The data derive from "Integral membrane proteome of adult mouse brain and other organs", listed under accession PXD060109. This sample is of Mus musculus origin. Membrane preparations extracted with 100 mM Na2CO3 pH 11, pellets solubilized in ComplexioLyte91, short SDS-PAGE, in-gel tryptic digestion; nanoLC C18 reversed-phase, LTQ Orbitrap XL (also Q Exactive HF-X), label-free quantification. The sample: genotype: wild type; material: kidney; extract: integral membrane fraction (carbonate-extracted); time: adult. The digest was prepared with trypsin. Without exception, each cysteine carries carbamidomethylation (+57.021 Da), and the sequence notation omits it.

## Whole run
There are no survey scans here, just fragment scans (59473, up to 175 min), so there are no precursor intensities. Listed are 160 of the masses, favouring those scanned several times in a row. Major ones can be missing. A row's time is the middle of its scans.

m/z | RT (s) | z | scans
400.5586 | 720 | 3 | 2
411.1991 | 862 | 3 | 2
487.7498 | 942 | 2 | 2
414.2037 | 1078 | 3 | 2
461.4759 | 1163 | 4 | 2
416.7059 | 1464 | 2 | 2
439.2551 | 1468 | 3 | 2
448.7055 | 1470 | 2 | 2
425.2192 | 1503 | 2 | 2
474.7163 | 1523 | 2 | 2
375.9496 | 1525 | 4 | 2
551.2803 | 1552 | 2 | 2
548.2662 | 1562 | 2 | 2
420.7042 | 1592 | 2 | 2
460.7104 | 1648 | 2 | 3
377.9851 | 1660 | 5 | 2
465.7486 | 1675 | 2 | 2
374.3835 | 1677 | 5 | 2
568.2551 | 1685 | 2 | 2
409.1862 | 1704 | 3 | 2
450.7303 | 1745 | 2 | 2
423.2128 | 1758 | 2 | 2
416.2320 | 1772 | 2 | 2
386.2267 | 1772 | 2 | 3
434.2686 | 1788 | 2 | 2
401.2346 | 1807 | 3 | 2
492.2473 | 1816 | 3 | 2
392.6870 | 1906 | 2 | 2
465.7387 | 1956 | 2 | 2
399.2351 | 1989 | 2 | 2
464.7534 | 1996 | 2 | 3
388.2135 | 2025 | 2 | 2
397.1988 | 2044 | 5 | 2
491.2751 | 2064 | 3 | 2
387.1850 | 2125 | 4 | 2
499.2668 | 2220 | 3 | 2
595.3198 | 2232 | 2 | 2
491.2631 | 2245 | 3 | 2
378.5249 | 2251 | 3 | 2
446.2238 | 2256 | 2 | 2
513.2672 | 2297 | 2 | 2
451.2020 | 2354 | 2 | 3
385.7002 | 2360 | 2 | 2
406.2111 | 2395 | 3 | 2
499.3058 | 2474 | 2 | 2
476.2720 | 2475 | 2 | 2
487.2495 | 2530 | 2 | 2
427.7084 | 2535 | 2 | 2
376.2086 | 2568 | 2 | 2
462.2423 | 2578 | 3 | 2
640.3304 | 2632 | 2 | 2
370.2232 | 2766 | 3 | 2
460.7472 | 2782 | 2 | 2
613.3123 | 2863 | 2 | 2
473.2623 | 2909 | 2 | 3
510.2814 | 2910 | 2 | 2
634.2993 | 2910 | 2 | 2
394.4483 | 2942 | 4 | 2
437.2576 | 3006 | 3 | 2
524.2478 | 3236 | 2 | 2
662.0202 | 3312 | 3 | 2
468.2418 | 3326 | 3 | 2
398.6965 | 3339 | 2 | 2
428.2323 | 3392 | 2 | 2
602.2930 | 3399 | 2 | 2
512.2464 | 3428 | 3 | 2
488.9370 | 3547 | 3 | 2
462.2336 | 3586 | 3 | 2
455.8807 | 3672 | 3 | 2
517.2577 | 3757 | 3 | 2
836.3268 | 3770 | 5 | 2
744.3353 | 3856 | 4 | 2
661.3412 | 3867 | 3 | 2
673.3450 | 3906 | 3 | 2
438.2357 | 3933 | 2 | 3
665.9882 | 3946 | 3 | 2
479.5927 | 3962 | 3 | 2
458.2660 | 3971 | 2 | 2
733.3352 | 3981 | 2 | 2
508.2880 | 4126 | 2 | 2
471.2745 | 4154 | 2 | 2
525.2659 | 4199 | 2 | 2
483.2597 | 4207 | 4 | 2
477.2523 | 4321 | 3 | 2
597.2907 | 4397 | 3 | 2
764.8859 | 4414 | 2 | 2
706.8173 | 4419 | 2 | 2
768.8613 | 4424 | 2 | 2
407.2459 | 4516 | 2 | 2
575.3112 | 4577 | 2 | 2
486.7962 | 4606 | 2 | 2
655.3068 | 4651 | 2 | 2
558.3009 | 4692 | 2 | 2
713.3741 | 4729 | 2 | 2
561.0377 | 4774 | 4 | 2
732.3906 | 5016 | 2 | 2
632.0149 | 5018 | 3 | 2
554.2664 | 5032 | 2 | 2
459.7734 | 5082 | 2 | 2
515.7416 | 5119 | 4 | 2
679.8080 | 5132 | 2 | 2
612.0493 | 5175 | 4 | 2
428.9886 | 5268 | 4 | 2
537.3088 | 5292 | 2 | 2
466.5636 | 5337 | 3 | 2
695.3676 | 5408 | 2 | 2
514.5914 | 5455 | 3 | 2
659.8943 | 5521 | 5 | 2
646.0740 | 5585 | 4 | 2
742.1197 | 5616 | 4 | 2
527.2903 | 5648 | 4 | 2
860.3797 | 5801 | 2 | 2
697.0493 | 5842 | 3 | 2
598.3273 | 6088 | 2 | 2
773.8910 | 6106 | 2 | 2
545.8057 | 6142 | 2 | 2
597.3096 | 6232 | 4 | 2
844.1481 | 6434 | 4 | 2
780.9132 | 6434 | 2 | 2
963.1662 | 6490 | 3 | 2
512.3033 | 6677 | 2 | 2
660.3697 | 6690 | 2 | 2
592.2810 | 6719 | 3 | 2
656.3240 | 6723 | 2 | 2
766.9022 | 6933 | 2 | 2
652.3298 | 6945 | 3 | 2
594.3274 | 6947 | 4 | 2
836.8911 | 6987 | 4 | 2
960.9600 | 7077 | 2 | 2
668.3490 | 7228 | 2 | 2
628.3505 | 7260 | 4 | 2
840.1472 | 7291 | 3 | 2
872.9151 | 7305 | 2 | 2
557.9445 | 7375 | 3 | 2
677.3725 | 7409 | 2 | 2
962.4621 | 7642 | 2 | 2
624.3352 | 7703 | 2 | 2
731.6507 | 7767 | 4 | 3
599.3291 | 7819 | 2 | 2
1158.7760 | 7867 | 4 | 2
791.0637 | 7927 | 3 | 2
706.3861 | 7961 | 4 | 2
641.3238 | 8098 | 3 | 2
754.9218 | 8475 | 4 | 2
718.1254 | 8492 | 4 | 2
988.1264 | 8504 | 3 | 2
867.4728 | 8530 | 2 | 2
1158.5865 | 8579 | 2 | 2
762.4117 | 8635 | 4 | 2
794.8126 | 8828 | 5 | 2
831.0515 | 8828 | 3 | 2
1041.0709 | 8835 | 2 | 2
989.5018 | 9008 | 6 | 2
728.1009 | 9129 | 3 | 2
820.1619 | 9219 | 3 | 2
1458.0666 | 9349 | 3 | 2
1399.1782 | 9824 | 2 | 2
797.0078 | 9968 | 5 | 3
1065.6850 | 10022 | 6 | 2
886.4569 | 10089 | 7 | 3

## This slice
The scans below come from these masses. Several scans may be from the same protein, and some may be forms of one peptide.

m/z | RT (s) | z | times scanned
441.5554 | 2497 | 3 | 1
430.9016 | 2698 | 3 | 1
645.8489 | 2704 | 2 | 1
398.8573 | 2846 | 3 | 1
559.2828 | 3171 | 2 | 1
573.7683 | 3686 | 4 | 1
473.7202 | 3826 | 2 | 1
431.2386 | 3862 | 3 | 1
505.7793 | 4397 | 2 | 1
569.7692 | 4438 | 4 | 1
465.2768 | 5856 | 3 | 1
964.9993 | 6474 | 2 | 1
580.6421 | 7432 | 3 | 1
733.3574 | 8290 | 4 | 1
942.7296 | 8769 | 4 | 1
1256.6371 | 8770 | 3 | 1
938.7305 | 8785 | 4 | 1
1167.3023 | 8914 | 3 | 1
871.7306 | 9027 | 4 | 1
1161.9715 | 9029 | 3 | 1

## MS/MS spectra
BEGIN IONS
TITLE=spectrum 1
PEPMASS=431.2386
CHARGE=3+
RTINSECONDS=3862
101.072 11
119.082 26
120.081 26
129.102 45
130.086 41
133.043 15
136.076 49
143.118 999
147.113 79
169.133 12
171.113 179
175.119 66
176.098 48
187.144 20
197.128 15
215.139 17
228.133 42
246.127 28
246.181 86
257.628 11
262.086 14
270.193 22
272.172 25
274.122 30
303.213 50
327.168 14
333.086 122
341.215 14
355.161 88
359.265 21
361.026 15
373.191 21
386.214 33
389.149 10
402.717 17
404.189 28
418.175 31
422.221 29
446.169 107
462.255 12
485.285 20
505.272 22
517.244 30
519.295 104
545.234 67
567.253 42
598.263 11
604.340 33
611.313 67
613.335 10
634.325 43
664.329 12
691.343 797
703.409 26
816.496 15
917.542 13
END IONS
Rank 1: TCITLVVSDKR
P(correct): 0.90
Not ruled out: none found
Protein: Reduced folate transporter (Slc19a1, P41438)
Peak assignments: y1 at 175.119; y2 at 303.213; y5 at 604.340; y6 at 703.409; y4 at 505.272; y7 at 816.496; C(cam) immonium at 133.043; b2 at 262.086; y8 at 917.542

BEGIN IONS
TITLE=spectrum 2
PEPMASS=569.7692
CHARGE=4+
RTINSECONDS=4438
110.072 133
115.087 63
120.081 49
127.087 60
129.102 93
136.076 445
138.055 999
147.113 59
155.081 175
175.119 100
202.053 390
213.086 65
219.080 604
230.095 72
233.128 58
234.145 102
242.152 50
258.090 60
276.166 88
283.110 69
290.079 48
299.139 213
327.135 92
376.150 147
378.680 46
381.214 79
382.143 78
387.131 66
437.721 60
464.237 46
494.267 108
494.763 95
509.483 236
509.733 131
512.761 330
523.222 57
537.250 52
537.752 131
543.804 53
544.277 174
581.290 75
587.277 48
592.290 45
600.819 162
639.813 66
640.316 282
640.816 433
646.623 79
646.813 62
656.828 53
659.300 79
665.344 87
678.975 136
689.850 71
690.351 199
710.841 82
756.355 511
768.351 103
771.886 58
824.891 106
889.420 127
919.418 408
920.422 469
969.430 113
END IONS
Rank 1: GALPCELDQMHPGPDRPETR
P(correct): 0.99
Not ruled out: none found
Protein: Reduced folate transporter (Slc19a1, P41438)
Peak assignments: y6-NH3 at 756.355; y9++ at 512.761; y17++++ at 509.483; y17+++ at 678.975; H immonium at 110.072; y18++++ at 537.752; y17++++ isotope at 509.733; y15++ at 889.420; y16++ at 969.430; y14++ at 824.891; y13++ at 768.351; y1 at 175.119; y2 at 276.166; y12++ at 710.841; y16+++ at 646.623; y10++ at 581.290; internal PCE at 387.131; y11++ at 646.813; b3 at 242.152; y8++ at 464.237; y6-NH3++ at 378.680
Probably mixed in: AM(+15.99)YPDYFSK (2+, m/z 569.25): y1 at 147.113; b2 at 219.080; y2 at 234.145; y3 at 381.214; b3 at 382.143; y4 at 544.277; y5 at 659.300; y7 at 919.418

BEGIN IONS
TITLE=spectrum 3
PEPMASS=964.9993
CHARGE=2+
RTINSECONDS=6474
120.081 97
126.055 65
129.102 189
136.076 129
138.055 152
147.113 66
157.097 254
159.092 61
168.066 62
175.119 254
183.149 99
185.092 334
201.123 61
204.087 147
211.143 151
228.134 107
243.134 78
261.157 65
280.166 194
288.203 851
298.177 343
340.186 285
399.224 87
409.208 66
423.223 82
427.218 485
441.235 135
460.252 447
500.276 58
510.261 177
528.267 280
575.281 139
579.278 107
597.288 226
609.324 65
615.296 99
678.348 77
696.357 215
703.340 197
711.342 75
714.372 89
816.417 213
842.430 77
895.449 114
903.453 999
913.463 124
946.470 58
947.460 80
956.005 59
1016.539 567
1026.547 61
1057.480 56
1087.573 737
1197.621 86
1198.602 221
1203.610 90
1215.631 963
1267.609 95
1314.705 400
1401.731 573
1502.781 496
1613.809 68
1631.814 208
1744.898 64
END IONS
Rank 1: SPLETSVQAISLQDGDLR
P(correct): 0.99
Not ruled out: none found
Protein: Reduced folate transporter (Slc19a1, P41438)
Peak assignments: y8 at 903.453; y11 at 1215.631; y2 at 288.203; y10 at 1087.573; y13 at 1401.731; y9 at 1016.539; y14 at 1502.781; b4 at 427.218; y4 at 460.252; y12 at 1314.705; b3 at 298.177; b2 at 185.092; internal PLE at 340.186; b5 at 528.267; y1 at 175.119; a2 at 157.097; b6-H2O at 597.288; y11-NH3 at 1198.602; b7-H2O at 696.357; y7 at 816.417; y15 at 1631.814; y6 at 703.340; b3-H2O at 280.166; b5-H2O at 510.261; internal PL at 211.143; y5 at 575.281; internal PLET at 441.235; b9 at 913.463; b9-H2O at 895.449; internal VQ at 228.134; b6 at 615.296; internal PL-CO at 183.149; b7 at 714.372; a4 at 399.224; y11-H2O at 1197.621; internal LE at 243.134; b8 at 842.430; y15-H2O at 1613.809; b4-H2O at 409.208; y16 at 1744.898; internal IS at 201.123; b10 at 1026.547

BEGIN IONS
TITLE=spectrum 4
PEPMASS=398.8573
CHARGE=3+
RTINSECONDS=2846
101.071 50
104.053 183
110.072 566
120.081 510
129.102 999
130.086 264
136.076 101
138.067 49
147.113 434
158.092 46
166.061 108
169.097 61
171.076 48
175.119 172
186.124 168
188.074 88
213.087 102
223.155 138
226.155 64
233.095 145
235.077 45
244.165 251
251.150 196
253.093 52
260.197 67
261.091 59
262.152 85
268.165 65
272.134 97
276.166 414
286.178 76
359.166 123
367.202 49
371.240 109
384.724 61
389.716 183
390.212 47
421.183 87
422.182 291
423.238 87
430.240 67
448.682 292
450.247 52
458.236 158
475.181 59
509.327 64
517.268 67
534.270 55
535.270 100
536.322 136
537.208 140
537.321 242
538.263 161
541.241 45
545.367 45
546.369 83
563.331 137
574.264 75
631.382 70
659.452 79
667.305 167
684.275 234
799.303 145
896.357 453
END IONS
Rank 1: LGKPDFDCSR
P(correct): 0.99
Not ruled out: none found
Protein: FAD-linked sulfhydryl oxidase ALR (Gfer, P56213)
Peak assignments: F immonium at 120.081; y7 at 896.357; y7++ at 448.682; y3 at 422.182; y5 at 684.275; y1 at 175.119; y6 at 799.303; y4 at 537.208; y2 at 262.152; internal PDFD at 475.181; y1-NH3 at 158.092; y9++ at 541.241

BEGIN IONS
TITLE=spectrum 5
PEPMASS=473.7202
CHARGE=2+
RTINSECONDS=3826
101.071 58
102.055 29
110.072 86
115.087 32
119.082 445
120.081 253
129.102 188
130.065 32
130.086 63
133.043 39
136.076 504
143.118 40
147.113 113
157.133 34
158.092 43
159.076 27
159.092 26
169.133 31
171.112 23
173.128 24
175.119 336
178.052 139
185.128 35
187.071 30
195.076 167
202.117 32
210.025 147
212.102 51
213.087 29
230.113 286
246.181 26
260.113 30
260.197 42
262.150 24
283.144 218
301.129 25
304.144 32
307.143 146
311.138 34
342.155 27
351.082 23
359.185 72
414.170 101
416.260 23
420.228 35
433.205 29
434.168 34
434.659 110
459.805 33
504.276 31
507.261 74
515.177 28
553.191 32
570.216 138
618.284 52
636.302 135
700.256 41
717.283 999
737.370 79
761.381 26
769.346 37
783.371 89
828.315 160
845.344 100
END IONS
Rank 1: YFESLCK
P(correct): 0.99
Not ruled out: none found
Protein: UDP-glucuronosyltransferase (Ugt2b34, Q8K154)
Peak assignments: Y immonium at 136.076; F immonium at 120.081; a2 at 283.144; y1-H2O at 129.102; y2 at 307.143; y5 at 636.302; y1 at 147.113; y6 at 783.371; y4 at 507.261; y1-NH3 at 130.086; C(cam) immonium at 133.043; y3 at 420.228; b2 at 311.138; E immonium at 102.055

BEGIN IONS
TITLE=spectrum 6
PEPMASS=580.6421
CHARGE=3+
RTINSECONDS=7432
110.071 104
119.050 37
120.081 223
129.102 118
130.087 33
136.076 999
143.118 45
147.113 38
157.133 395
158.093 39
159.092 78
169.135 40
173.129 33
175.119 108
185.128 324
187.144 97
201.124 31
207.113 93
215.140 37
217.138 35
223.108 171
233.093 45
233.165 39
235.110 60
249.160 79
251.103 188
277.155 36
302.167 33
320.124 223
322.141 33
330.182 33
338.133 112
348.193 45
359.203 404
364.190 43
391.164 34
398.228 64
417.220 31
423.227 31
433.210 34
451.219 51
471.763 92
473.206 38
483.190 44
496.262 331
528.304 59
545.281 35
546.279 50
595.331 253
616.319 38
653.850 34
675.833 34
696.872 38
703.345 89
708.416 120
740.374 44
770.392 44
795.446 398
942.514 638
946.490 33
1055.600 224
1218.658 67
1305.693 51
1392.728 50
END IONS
Rank 1: IAYSSYIFSLVHPSR
P(correct): 0.99
Not ruled out: none found
Protein: Reduced folate transporter (Slc19a1, P41438)
Peak assignments: Y immonium at 136.076; y8 at 942.514; y3 at 359.203; y7 at 795.446; a2 at 157.133; y4 at 496.262; b2 at 185.128; y5 at 595.331; y9 at 1055.600; F immonium at 120.081; internal YSS-H2O at 320.124; internal YS at 251.103; internal YS-CO at 223.108; y6 at 708.416; internal YSS at 338.133; y1 at 175.119; H immonium at 110.071; internal AY-CO at 207.113; y8++ at 471.763; internal YI-CO at 249.160; y10 at 1218.658; y7++ at 398.228; internal AY at 235.110; y9++ at 528.304; internal SSYI at 451.219; y11 at 1305.693; y12 at 1392.728; b3 at 348.193; internal YS-H2O at 233.093; y1-NH3 at 158.093; y12++ at 696.872; internal YI at 277.155; b3-H2O at 330.182; internal SL-CO at 173.129; internal AYS at 322.141; internal SL at 201.124

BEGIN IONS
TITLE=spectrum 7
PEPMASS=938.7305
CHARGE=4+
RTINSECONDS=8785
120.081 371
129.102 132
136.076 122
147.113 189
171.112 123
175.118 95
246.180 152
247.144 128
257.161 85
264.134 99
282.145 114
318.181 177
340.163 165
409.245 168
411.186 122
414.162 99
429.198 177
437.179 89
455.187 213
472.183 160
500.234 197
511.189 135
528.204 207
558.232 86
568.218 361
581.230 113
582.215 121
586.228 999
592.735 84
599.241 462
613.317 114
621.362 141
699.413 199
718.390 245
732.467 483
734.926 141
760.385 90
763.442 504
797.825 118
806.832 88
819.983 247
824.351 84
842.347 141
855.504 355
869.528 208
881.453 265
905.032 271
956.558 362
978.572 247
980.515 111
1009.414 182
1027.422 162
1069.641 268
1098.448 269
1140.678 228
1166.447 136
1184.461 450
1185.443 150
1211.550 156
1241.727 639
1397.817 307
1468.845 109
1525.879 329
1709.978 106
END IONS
Rank 1: MDGGPGAPGSGDNAPTTEALFVALGAGVTALSHPLLYVK
P(correct): 0.90
Not ruled out: none found
Protein: Mitochondrial carrier homolog 1 (Mtch1, Q791T5)
Peak assignments: b7 at 586.228; y11 at 1241.727; y15++ at 763.442; y6 at 732.467; b14 at 1184.461; F immonium at 120.081; y8 at 956.558; b7-H2O at 568.218; y17++ at 855.504; y15 at 1525.879; y13 at 1397.817; y18++ at 905.032; y9 at 1069.641; y16++ at 819.983; y19++ at 978.572; y10 at 1140.678; y7 at 869.528; internal PGSGDN at 528.204; y13++ at 699.413; internal PTTEA at 500.234; y1 at 147.113; internal PTTE at 429.198; internal FVA at 318.181; y3 at 409.245; y2 at 246.180; y11++ at 621.362; y14++ at 734.926; b14-H2O at 1166.447; y1-H2O at 129.102; internal FV at 247.144; internal VA at 171.112; Y immonium at 136.076; internal PTTEAL at 613.317; y14 at 1468.845; y17 at 1709.978; internal PGSGD at 414.162; a7 at 558.232

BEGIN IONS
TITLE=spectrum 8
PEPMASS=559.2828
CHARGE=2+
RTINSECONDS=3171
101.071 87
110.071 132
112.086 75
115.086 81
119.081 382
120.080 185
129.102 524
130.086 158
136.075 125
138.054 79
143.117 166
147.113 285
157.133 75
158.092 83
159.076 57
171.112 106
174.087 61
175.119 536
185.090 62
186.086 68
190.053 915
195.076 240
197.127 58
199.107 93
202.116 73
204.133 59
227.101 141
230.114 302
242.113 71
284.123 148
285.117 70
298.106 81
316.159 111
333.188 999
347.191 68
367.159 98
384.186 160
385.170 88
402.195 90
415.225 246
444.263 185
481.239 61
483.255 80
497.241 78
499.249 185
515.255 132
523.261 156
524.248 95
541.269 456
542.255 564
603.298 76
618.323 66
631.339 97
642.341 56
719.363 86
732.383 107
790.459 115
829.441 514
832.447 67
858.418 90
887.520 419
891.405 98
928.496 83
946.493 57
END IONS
Rank 1: (+42.01)-M(+15.99)VPTGQVAEK
P(correct): 0.99
Not ruled out: none found
Protein: Reduced folate transporter (Slc19a1, P41438)
Peak assignments: b1 at 190.053; y1-H2O at 129.102; y8 at 829.441; y1 at 147.113; y8++ at 415.225; internal PTGQ at 384.186; y1-NH3 at 130.086; y7 at 732.383; y6 at 631.339; Q immonium at 101.071; y9 at 928.496; internal PTGQV at 483.255; y3 at 347.191

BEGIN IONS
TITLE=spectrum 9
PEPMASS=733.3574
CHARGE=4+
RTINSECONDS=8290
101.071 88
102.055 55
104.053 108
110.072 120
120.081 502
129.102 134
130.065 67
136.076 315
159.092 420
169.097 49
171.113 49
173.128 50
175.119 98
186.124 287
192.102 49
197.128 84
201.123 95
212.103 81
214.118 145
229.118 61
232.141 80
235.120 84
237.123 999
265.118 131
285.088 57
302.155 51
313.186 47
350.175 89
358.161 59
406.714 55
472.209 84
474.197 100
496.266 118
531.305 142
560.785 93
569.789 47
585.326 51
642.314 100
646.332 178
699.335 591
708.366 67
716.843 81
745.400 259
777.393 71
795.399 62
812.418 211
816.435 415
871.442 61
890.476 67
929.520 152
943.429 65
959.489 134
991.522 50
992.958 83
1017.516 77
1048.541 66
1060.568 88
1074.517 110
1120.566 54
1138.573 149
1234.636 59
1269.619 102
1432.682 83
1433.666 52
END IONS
Rank 1: TYWDLEFPHPVLPNFDFIGGLHCR
P(correct): 0.90
Not ruled out: none found
Protein: UDP-glucuronosyltransferase (Ugt2b34, Q8K154)
Peak assignments: a2 at 237.123; y6 at 699.335; F immonium at 120.081; W immonium at 159.092; Y immonium at 136.076; y7 at 812.418; y8 at 959.489; b2 at 265.118; H immonium at 110.072; y9 at 1074.517; y5 at 642.314; internal PNFD at 474.197; y1 at 175.119; internal DL-CO at 201.123; y6++ at 350.175; internal PH at 235.120; internal PV at 197.128; y3 at 472.209; y12 at 1432.682; y12++ at 716.843; internal PN at 212.103; y18+++ at 708.366; y7-NH3 at 795.399; internal DL at 229.118; y15++ at 871.442; internal DLE at 358.161; y7++ at 406.714; E immonium at 102.055; internal IG at 171.113

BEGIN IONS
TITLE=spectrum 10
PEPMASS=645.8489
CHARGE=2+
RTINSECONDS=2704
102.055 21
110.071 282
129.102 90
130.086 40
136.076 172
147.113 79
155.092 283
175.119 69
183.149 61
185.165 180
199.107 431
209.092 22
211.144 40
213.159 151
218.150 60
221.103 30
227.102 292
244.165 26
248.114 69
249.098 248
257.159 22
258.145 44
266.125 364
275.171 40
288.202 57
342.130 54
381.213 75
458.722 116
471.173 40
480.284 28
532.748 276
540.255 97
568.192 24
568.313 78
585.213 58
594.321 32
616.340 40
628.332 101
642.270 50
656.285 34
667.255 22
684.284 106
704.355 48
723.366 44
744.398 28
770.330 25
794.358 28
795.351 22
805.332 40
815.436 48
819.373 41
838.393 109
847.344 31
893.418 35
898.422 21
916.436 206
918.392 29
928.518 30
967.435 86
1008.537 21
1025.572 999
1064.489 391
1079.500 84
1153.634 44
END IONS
Rank 1: HQPLAQAQELR
P(correct): 0.99
Not ruled out: none found
Protein: Reduced folate transporter (Slc19a1, P41438)
Peak assignments: y9 at 1025.572; b2 at 266.125; H immonium at 110.071; b2-NH3 at 249.098; y10-H2O++ at 568.313; b2-H2O at 248.114; y1 at 175.119; y2 at 288.202; y7 at 815.436; y10 at 1153.634; y5 at 616.340; y8 at 928.518; y6 at 744.398; y9-NH3 at 1008.537; E immonium at 102.055

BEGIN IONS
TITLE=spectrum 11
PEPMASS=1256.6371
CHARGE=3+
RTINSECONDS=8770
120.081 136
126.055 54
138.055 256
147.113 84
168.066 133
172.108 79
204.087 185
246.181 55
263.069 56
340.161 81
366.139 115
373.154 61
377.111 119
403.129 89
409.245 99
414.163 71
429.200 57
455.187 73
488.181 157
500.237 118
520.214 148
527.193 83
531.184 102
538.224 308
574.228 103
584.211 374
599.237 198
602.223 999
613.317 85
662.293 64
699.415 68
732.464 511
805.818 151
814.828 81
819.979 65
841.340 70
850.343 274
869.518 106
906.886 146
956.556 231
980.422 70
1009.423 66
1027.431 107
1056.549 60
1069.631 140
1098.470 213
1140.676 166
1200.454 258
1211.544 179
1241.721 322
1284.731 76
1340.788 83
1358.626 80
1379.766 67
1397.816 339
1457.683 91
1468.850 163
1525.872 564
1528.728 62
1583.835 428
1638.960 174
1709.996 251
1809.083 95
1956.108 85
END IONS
Against scan 7, this peptide measures about 16.00 Da heavier. The peaks in common include scan 7's y10, y11, y13, y13++, y14, y15, y16++ and y17. Shifted by that mass: that scan's b7 to 602.223, b14 to 1200.454.
Rank 1: M(+15.99)DGGPGAPGSGDNAPTTEALFVALGAGVTALSHPLLYVK
P(correct): 0.99
Not ruled out: none found
Protein: Mitochondrial carrier homolog 1 (Mtch1, Q791T5)
Peak assignments: b7 at 602.223; y15 at 1525.872; y6 at 732.464; y32++ at 1583.835; b7-H2O at 584.211; y13 at 1397.816; y11 at 1241.721; b7-CH4SO at 538.224; b14 at 1200.454; y17 at 1709.996; y8 at 956.556; y16 at 1638.960; y10 at 1140.676; y14 at 1468.850; y9 at 1069.631; F immonium at 120.081; b4 at 377.111; internal PTTEA at 500.237; y7 at 869.518; a7 at 574.228; b6 at 531.184; y3 at 409.245; y18 at 1809.083; y19 at 1956.108; internal PTTEAL at 613.317; y1 at 147.113; y12 at 1340.788; y25++ at 1284.731; internal PGSGD at 414.163; y13++ at 699.415; y16++ at 819.979; internal PTTE at 429.200; b2 at 263.069; y2 at 246.181

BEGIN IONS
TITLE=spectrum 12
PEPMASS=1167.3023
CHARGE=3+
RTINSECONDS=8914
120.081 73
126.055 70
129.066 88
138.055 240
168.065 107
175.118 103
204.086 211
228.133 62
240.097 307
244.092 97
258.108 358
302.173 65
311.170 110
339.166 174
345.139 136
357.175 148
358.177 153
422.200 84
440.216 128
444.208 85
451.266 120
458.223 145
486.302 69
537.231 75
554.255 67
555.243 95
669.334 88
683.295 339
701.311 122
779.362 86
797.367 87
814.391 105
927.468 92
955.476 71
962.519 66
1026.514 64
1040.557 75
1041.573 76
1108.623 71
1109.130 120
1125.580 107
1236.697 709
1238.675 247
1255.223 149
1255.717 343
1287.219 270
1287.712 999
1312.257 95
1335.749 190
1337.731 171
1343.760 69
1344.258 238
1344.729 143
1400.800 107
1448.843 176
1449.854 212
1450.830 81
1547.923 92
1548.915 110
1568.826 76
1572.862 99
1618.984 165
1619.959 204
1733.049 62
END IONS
Rank 1: EQVTNEIIPM(+15.99)LPYSHLAVLVPVFLLTDYLR
P(correct): 0.99
Not ruled out: none found
Protein: Reduced folate transporter (Slc19a1, P41438)
Peak assignments: y10 at 1236.697; b2 at 258.108; b6-H2O at 683.295; b2-H2O at 240.097; y22++ at 1287.219; y21++ at 1238.675; y12 isotope at 1449.854; y11 at 1335.749; y12 at 1448.843; b3-H2O at 339.166; y14 at 1618.984; internal IPM(+15.99) at 358.177; b3 at 357.175; b4 at 458.223; internal TNE at 345.139; b4-H2O at 440.216; b6 at 701.311; y3 at 451.266; y19++ isotope at 1109.130; y13 isotope at 1548.915; b7 at 814.391; y1 at 175.118; internal NE at 244.092; b5-NH3 at 555.243; b8 at 927.468; y13 at 1547.923; internal PYSHLA at 669.334; b7-NH3 at 797.367; internal VTNE at 444.208; y8 at 1040.557; F immonium at 120.081; y19++ at 1108.623; y23++ at 1343.760; b5-H2O at 554.255; b18++ at 1026.514; internal QV at 228.133

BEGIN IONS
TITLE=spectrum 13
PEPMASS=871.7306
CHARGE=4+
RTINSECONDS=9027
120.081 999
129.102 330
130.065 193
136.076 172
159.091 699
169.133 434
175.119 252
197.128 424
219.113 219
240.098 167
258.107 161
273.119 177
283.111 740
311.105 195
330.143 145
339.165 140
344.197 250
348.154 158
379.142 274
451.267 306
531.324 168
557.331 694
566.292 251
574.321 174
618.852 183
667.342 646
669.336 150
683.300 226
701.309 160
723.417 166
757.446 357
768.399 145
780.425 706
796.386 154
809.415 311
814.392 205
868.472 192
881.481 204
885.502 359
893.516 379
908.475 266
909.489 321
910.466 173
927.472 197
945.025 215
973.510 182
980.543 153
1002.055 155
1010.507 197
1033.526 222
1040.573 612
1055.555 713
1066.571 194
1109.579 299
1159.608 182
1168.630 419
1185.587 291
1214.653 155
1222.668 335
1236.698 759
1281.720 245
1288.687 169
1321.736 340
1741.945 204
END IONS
Compared with scan 12, the neutral mass is about 15.99 Da lighter. Recurring here: scan 12's b2, b6, b7, b8, y1, y3, y8 and y10.
Rank 1: EQVTNEIIPMLPYSHLAVLVPVFLLTDYLR
P(correct): 0.90
Not ruled out: none found
Protein: Reduced folate transporter (Slc19a1, P41438)
Peak assignments: F immonium at 120.081; y10 at 1236.698; y6 at 780.425; y5 at 667.342; y8 at 1040.573; y7 at 893.516; b22++ at 1222.668; y3 at 451.267; y1 at 175.119; y4 at 566.292; internal PVF at 344.197; b6-H2O at 683.300; b7 at 814.392; b8 at 927.472; b19-NH3++ at 1066.571; y10++ at 618.852; Y immonium at 136.076; b2-H2O at 240.098; b2 at 258.107; b6 at 701.309; internal PYS at 348.154; b7-H2O at 796.386; internal PYSHLA at 669.336; internal PYS-H2O at 330.143; b3-H2O at 339.165
Probably mixed in: LAIWEATLDKFIESIQSIPEALK (3+, m/z 872.48): y5 at 557.331; y7 at 757.446; y8 at 885.502; b11 at 1288.687

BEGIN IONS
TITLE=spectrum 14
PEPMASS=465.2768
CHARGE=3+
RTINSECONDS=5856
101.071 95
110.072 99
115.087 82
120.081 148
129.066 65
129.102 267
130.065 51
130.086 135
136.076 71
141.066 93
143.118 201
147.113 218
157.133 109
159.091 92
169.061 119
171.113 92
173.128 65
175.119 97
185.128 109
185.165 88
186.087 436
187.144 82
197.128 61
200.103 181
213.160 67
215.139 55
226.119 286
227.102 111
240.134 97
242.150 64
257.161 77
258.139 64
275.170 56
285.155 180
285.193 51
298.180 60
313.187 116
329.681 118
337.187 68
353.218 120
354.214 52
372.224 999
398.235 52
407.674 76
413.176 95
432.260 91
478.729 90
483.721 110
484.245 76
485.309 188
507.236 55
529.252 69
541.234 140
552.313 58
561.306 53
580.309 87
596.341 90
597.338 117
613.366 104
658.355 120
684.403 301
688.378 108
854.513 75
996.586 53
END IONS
Rank 1: ANVIAAGLAQIPQK
P(correct): 0.99
Not ruled out: none found
Protein: UDP-glucuronosyltransferase (Ugt2b34, Q8K154)
Peak assignments: y3 at 372.224; b2 at 186.087; y6 at 684.403; internal PQ at 226.119; y1-H2O at 129.102; y1 at 147.113; internal GL-CO at 143.118; y4 at 485.309; internal AQ at 200.103; b3 at 285.155; y1-NH3 at 130.086; b2-NH3 at 169.061; b7 at 597.338; internal LAQ at 313.187; internal IA-CO at 157.133; internal IA at 185.128; y5 at 613.366; Q immonium at 101.071; internal GL at 171.113; y5-NH3 at 596.341; internal VI-CO at 185.165; b7-NH3 at 580.309; a3 at 257.161; y8 at 854.513; internal VI at 213.160; internal AG at 129.066; internal QI at 242.150; y2 at 275.170; y10 at 996.586; y3-H2O at 354.214

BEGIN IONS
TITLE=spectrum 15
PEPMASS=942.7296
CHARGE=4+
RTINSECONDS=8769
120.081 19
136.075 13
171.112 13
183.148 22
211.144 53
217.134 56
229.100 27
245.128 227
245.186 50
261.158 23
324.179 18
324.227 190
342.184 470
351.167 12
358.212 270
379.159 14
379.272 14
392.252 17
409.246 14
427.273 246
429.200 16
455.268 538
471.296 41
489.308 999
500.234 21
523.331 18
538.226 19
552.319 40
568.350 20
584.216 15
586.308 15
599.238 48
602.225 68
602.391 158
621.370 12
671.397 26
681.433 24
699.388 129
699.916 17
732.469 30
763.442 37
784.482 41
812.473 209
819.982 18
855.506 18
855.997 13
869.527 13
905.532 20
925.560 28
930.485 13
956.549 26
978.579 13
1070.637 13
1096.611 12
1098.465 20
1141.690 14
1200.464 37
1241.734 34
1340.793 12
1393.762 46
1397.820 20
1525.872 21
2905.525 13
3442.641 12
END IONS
The same neutral mass as scan 11, in a different charge state and at about the same time. Recurring here: scan 11's y6, y7, y8, y11, y12, y13, y15 and y16++.
Rank 1: M(+15.99)DGGPGAPGSGDNAPTTEALFVALGAGVTALSHPLLYVK
P(correct): 0.90
Not ruled out: none found
Protein: Mitochondrial carrier homolog 1 (Mtch1, Q791T5)
Peak assignments: b7 at 602.225; b14 at 1200.464; y15++ at 763.442; y11 at 1241.734; y6 at 732.469; y8 at 956.549; y15 at 1525.872; y13 at 1397.820; F immonium at 120.081; b7-CH4SO at 538.226; y17++ at 855.506; y16++ at 819.982; b7-H2O at 584.216; y3 at 409.246; Y immonium at 136.075; y21++ at 1070.637; y19++ at 978.579; y7 at 869.527; y11++ at 621.370; y12 at 1340.793

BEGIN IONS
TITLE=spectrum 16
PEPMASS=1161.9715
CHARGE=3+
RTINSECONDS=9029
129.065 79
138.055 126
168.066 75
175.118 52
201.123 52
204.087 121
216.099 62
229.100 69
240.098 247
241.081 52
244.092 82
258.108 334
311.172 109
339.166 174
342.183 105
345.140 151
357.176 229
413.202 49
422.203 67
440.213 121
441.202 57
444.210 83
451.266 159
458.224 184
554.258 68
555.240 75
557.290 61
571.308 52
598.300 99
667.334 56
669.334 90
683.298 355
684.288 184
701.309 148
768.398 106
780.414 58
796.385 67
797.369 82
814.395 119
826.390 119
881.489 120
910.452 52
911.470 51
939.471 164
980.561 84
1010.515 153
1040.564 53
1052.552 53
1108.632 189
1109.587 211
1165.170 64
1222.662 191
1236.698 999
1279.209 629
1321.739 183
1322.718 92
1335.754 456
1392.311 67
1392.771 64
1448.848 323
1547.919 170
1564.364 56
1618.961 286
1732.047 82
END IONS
The same neutral mass as scan 13, in a different charge state and at about the same time. Shared peaks include that scan's b7, b22++, y1, y3, y5, y6, y8 and y10.
Rank 1: EQVTNEIIPMLPYSHLAVLVPVFLLTDYLR
P(correct): 0.99
Not ruled out: none found
Protein: Reduced folate transporter (Slc19a1, P41438)
Peak assignments: y10 at 1236.698; y22++ at 1279.209; y11 at 1335.754; b6-H2O at 683.298; b2 at 258.108; y12 at 1448.848; y14 at 1618.961; b2-H2O at 240.098; b3 at 357.176; b22++ at 1222.662; y19++ at 1108.632; b6-NH3 at 684.288; b4 at 458.224; b3-H2O at 339.166; y13 at 1547.919; y3 at 451.266; internal TNE at 345.140; b6 at 701.309; b4-H2O at 440.213; b7 at 814.395; internal IPM at 342.183; internal PYSHL at 598.300; internal PYSHLA at 669.334; internal VTNE at 444.210; internal NE at 244.092; b7-NH3 at 797.369; y15 at 1732.047; b5-NH3 at 555.240; internal PM at 229.100; b5-H2O at 554.258; b7-H2O at 796.385; y24++ at 1392.311; y20++ at 1165.170; internal TN at 216.099; y6 at 780.414; b4-NH3 at 441.202; y27++ at 1564.364; y5 at 667.334; y8 at 1040.564; b2-NH3 at 241.081; b8-NH3 at 910.452; internal VT at 201.123; y1 at 175.118

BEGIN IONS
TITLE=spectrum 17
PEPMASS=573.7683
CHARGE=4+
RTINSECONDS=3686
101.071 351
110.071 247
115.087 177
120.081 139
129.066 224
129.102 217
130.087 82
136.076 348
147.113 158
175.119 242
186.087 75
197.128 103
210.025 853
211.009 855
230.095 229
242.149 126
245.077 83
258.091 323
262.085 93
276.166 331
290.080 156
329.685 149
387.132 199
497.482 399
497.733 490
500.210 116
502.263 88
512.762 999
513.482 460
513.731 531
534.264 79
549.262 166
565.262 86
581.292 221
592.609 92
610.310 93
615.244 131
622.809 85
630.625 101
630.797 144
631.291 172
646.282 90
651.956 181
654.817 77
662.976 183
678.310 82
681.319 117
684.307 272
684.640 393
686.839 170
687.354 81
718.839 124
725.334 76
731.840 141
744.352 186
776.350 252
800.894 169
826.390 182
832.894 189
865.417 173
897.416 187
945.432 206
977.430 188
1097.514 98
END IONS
Relative to scan 2, this peptide measures about 16.00 Da heavier. The peaks in common include that scan's b3, y1, y2, y9++ and y10++. Shifted by that mass, divided by the ion's charge: scan 2's y12++ to 718.839, y13++ to 776.350, y14++ to 832.894, y15++ to 897.416, y16++ to 977.430.
Rank 1: GALPCELDQM(+15.99)HPGPDRPETR
P(correct): 0.99
Not ruled out: none found
Protein: Reduced folate transporter (Slc19a1, P41438)
Peak assignments: y9++ at 512.762; y17++++ isotope at 513.731; y17++++ at 513.482; y17+++ isotope at 684.640; a2 at 101.071; y2 at 276.166; y17+++ at 684.307; y13++ at 776.350; H immonium at 110.071; y1 at 175.119; b2 at 129.066; y10++ at 581.292; y16-CH4SO++ at 945.432; internal PCE at 387.132; y14++ at 832.894; y16++ at 977.430; y15++ at 897.416; y13-CH4SO++ at 744.352; y16+++ at 651.956; y15-CH4SO++ at 865.417; y12-CH4SO++ at 686.839; y14-CH4SO++ at 800.894; y5++ at 329.685; internal PCELD at 615.244; b3 at 242.149; y12++ at 718.839; y4 at 502.263

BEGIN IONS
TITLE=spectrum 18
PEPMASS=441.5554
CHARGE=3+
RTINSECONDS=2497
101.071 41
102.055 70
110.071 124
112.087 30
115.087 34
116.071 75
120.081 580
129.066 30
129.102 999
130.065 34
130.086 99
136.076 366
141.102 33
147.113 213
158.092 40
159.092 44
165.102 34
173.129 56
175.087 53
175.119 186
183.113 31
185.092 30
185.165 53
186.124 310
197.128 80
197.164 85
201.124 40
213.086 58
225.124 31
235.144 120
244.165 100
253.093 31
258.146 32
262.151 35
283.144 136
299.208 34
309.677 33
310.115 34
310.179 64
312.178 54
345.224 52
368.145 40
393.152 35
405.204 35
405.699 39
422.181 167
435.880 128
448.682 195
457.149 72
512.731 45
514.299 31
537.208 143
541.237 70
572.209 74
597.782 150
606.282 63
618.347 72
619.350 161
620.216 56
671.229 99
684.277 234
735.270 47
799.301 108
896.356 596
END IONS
Against scan 4, this peptide measures about 128.09 Da heavier. The peaks in common include scan 4's y2, y3, y4, y5, y6, y7, y7++ and y9++.
Rank 1: KLGKPDFDCSR
P(correct): 0.99
Not ruled out: none found
Protein: FAD-linked sulfhydryl oxidase ALR (Gfer, P56213)
Peak assignments: y7 at 896.356; F immonium at 120.081; y5 at 684.277; y7++ at 448.682; y1 at 175.119; y3 at 422.181; y10++ at 597.782; y4 at 537.208; parent-NH3+++ at 435.880; y6 at 799.301; y9++ at 541.237; y8++ at 512.731; y1-NH3 at 158.092; y2 at 262.151; b3 at 299.208; b3-H2O++ at 141.102; R-NH3 immonium at 112.087

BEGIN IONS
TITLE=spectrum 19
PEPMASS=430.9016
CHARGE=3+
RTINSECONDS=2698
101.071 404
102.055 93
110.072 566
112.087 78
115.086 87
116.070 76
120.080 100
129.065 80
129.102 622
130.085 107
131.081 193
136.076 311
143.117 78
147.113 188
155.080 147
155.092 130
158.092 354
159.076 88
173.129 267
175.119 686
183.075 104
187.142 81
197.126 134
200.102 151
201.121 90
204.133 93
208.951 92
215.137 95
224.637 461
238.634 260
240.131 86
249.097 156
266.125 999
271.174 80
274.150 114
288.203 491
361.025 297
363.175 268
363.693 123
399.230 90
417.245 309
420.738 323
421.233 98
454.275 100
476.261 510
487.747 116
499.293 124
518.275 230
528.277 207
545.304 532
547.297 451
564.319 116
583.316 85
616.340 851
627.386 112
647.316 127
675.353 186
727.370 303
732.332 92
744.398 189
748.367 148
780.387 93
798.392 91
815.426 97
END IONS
The same neutral mass as scan 10, in a different charge state and at about the same time. The peaks in common include scan 10's b2, y1, y2, y5, y6 and y7.
Rank 1: HQPLAQAQELR
P(correct): 0.99
Not ruled out: none found
Protein: Reduced folate transporter (Slc19a1, P41438)
Peak assignments: b2 at 266.125; y5 at 616.340; y1 at 175.119; H immonium at 110.072; y4 at 545.304; b4 at 476.261; y2 at 288.203; b5 at 547.297; Q immonium at 101.071; y1-NH3 at 158.092; y3 at 417.245; y6-NH3 at 727.370; b3 at 363.175; b4++ at 238.634; y4-NH3 at 528.277; y6 at 744.398; b6 at 675.353; b2-NH3 at 249.097; internal AQ at 200.102; y6-H2O++ at 363.693; b5++ at 274.150; y7 at 815.426; E immonium at 102.055; y3-H2O at 399.230; y2-NH3 at 271.174; R-NH3 immonium at 112.087

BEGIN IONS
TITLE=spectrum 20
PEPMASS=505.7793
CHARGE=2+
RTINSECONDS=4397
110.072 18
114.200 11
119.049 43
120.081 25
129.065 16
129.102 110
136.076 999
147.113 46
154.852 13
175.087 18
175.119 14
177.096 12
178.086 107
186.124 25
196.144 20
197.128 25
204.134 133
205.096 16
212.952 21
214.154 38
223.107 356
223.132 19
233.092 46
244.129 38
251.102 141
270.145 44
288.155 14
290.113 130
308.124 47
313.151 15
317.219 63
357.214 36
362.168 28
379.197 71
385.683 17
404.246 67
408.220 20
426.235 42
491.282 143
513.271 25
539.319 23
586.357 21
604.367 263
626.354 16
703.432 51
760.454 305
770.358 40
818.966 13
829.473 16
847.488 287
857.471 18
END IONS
Rank 1: YSGVLSSIGK
P(correct): 0.99
Not ruled out: none found
Protein: Mitochondrial carrier homolog 1 (Mtch1, Q791T5)
Peak assignments: Y immonium at 136.076; a2 at 223.107; y8 at 760.454; y9 at 847.488; y6 at 604.367; y5 at 491.282; b2 at 251.102; y2 at 204.134; b3-H2O at 290.113; y1-H2O at 129.102; y4 at 404.246; y3 at 317.219; y7 at 703.432; b3 at 308.124; b2-H2O at 233.092; y1 at 147.113; internal LSS-H2O at 270.145; internal SGV at 244.129; internal SGVL at 357.214; y2-H2O at 186.124; y6-H2O at 586.357; y9-H2O at 829.473; internal LSS at 288.155

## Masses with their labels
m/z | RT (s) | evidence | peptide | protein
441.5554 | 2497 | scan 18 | KLGKPDFDCSR | Gfer
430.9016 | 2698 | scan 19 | HQPLAQAQELR | Slc19a1
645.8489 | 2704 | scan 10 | HQPLAQAQELR | Slc19a1
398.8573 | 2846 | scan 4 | LGKPDFDCSR | Gfer
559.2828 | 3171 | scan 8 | (+42.01)-M(+15.99)VPTGQVAEK | Slc19a1
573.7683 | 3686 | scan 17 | GALPCELDQM(+15.99)HPGPDRPETR | Slc19a1
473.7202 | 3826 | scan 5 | YFESLCK | Ugt2b34
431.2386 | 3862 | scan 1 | TCITLVVSDKR | Slc19a1
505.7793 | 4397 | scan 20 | YSGVLSSIGK | Mtch1
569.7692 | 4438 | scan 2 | GALPCELDQMHPGPDRPETR | Slc19a1
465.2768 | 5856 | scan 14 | ANVIAAGLAQIPQK | Ugt2b34
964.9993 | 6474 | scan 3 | SPLETSVQAISLQDGDLR | Slc19a1
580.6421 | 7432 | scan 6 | IAYSSYIFSLVHPSR | Slc19a1
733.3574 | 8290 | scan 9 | TYWDLEFPHPVLPNFDFIGGLHCR | Ugt2b34
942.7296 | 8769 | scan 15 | M(+15.99)DGGPGAPGSGDNAPTTEALFVALGAGVTALSHPLLYVK | Mtch1
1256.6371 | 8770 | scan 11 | M(+15.99)DGGPGAPGSGDNAPTTEALFVALGAGVTALSHPLLYVK | Mtch1
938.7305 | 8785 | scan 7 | MDGGPGAPGSGDNAPTTEALFVALGAGVTALSHPLLYVK | Mtch1
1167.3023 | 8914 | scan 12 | EQVTNEIIPM(+15.99)LPYSHLAVLVPVFLLTDYLR | Slc19a1
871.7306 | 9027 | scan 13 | EQVTNEIIPMLPYSHLAVLVPVFLLTDYLR | Slc19a1
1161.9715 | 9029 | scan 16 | EQVTNEIIPMLPYSHLAVLVPVFLLTDYLR | Slc19a1

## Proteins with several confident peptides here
- Scans 1, 2, 3, 6, 8, 10, 12, 13, 16, 17 and 19: 7 peptides of Reduced folate transporter (Slc19a1, P41438). These scans cover residues 1-10, 60-89, 132-146, 218-237, 405-415 and 456-484 of its 512 residues.
- Scans 4 and 18: 2 peptides of FAD-linked sulfhydryl oxidase ALR (Gfer, P56213). These scans cover residues 173-183 of its 198 residues.
- Scans 5, 9 and 14: 3 peptides of UDP-glucuronosyltransferase (Ugt2b34, Q8K154). These scans cover residues 125-131, 263-286 and 324-337 of its 532 residues.
- Scans 7, 11, 15 and 20: 2 peptides of Mitochondrial carrier homolog 1 (Mtch1, Q791T5). These scans cover residues 65-103 and 233-242 of its 389 residues.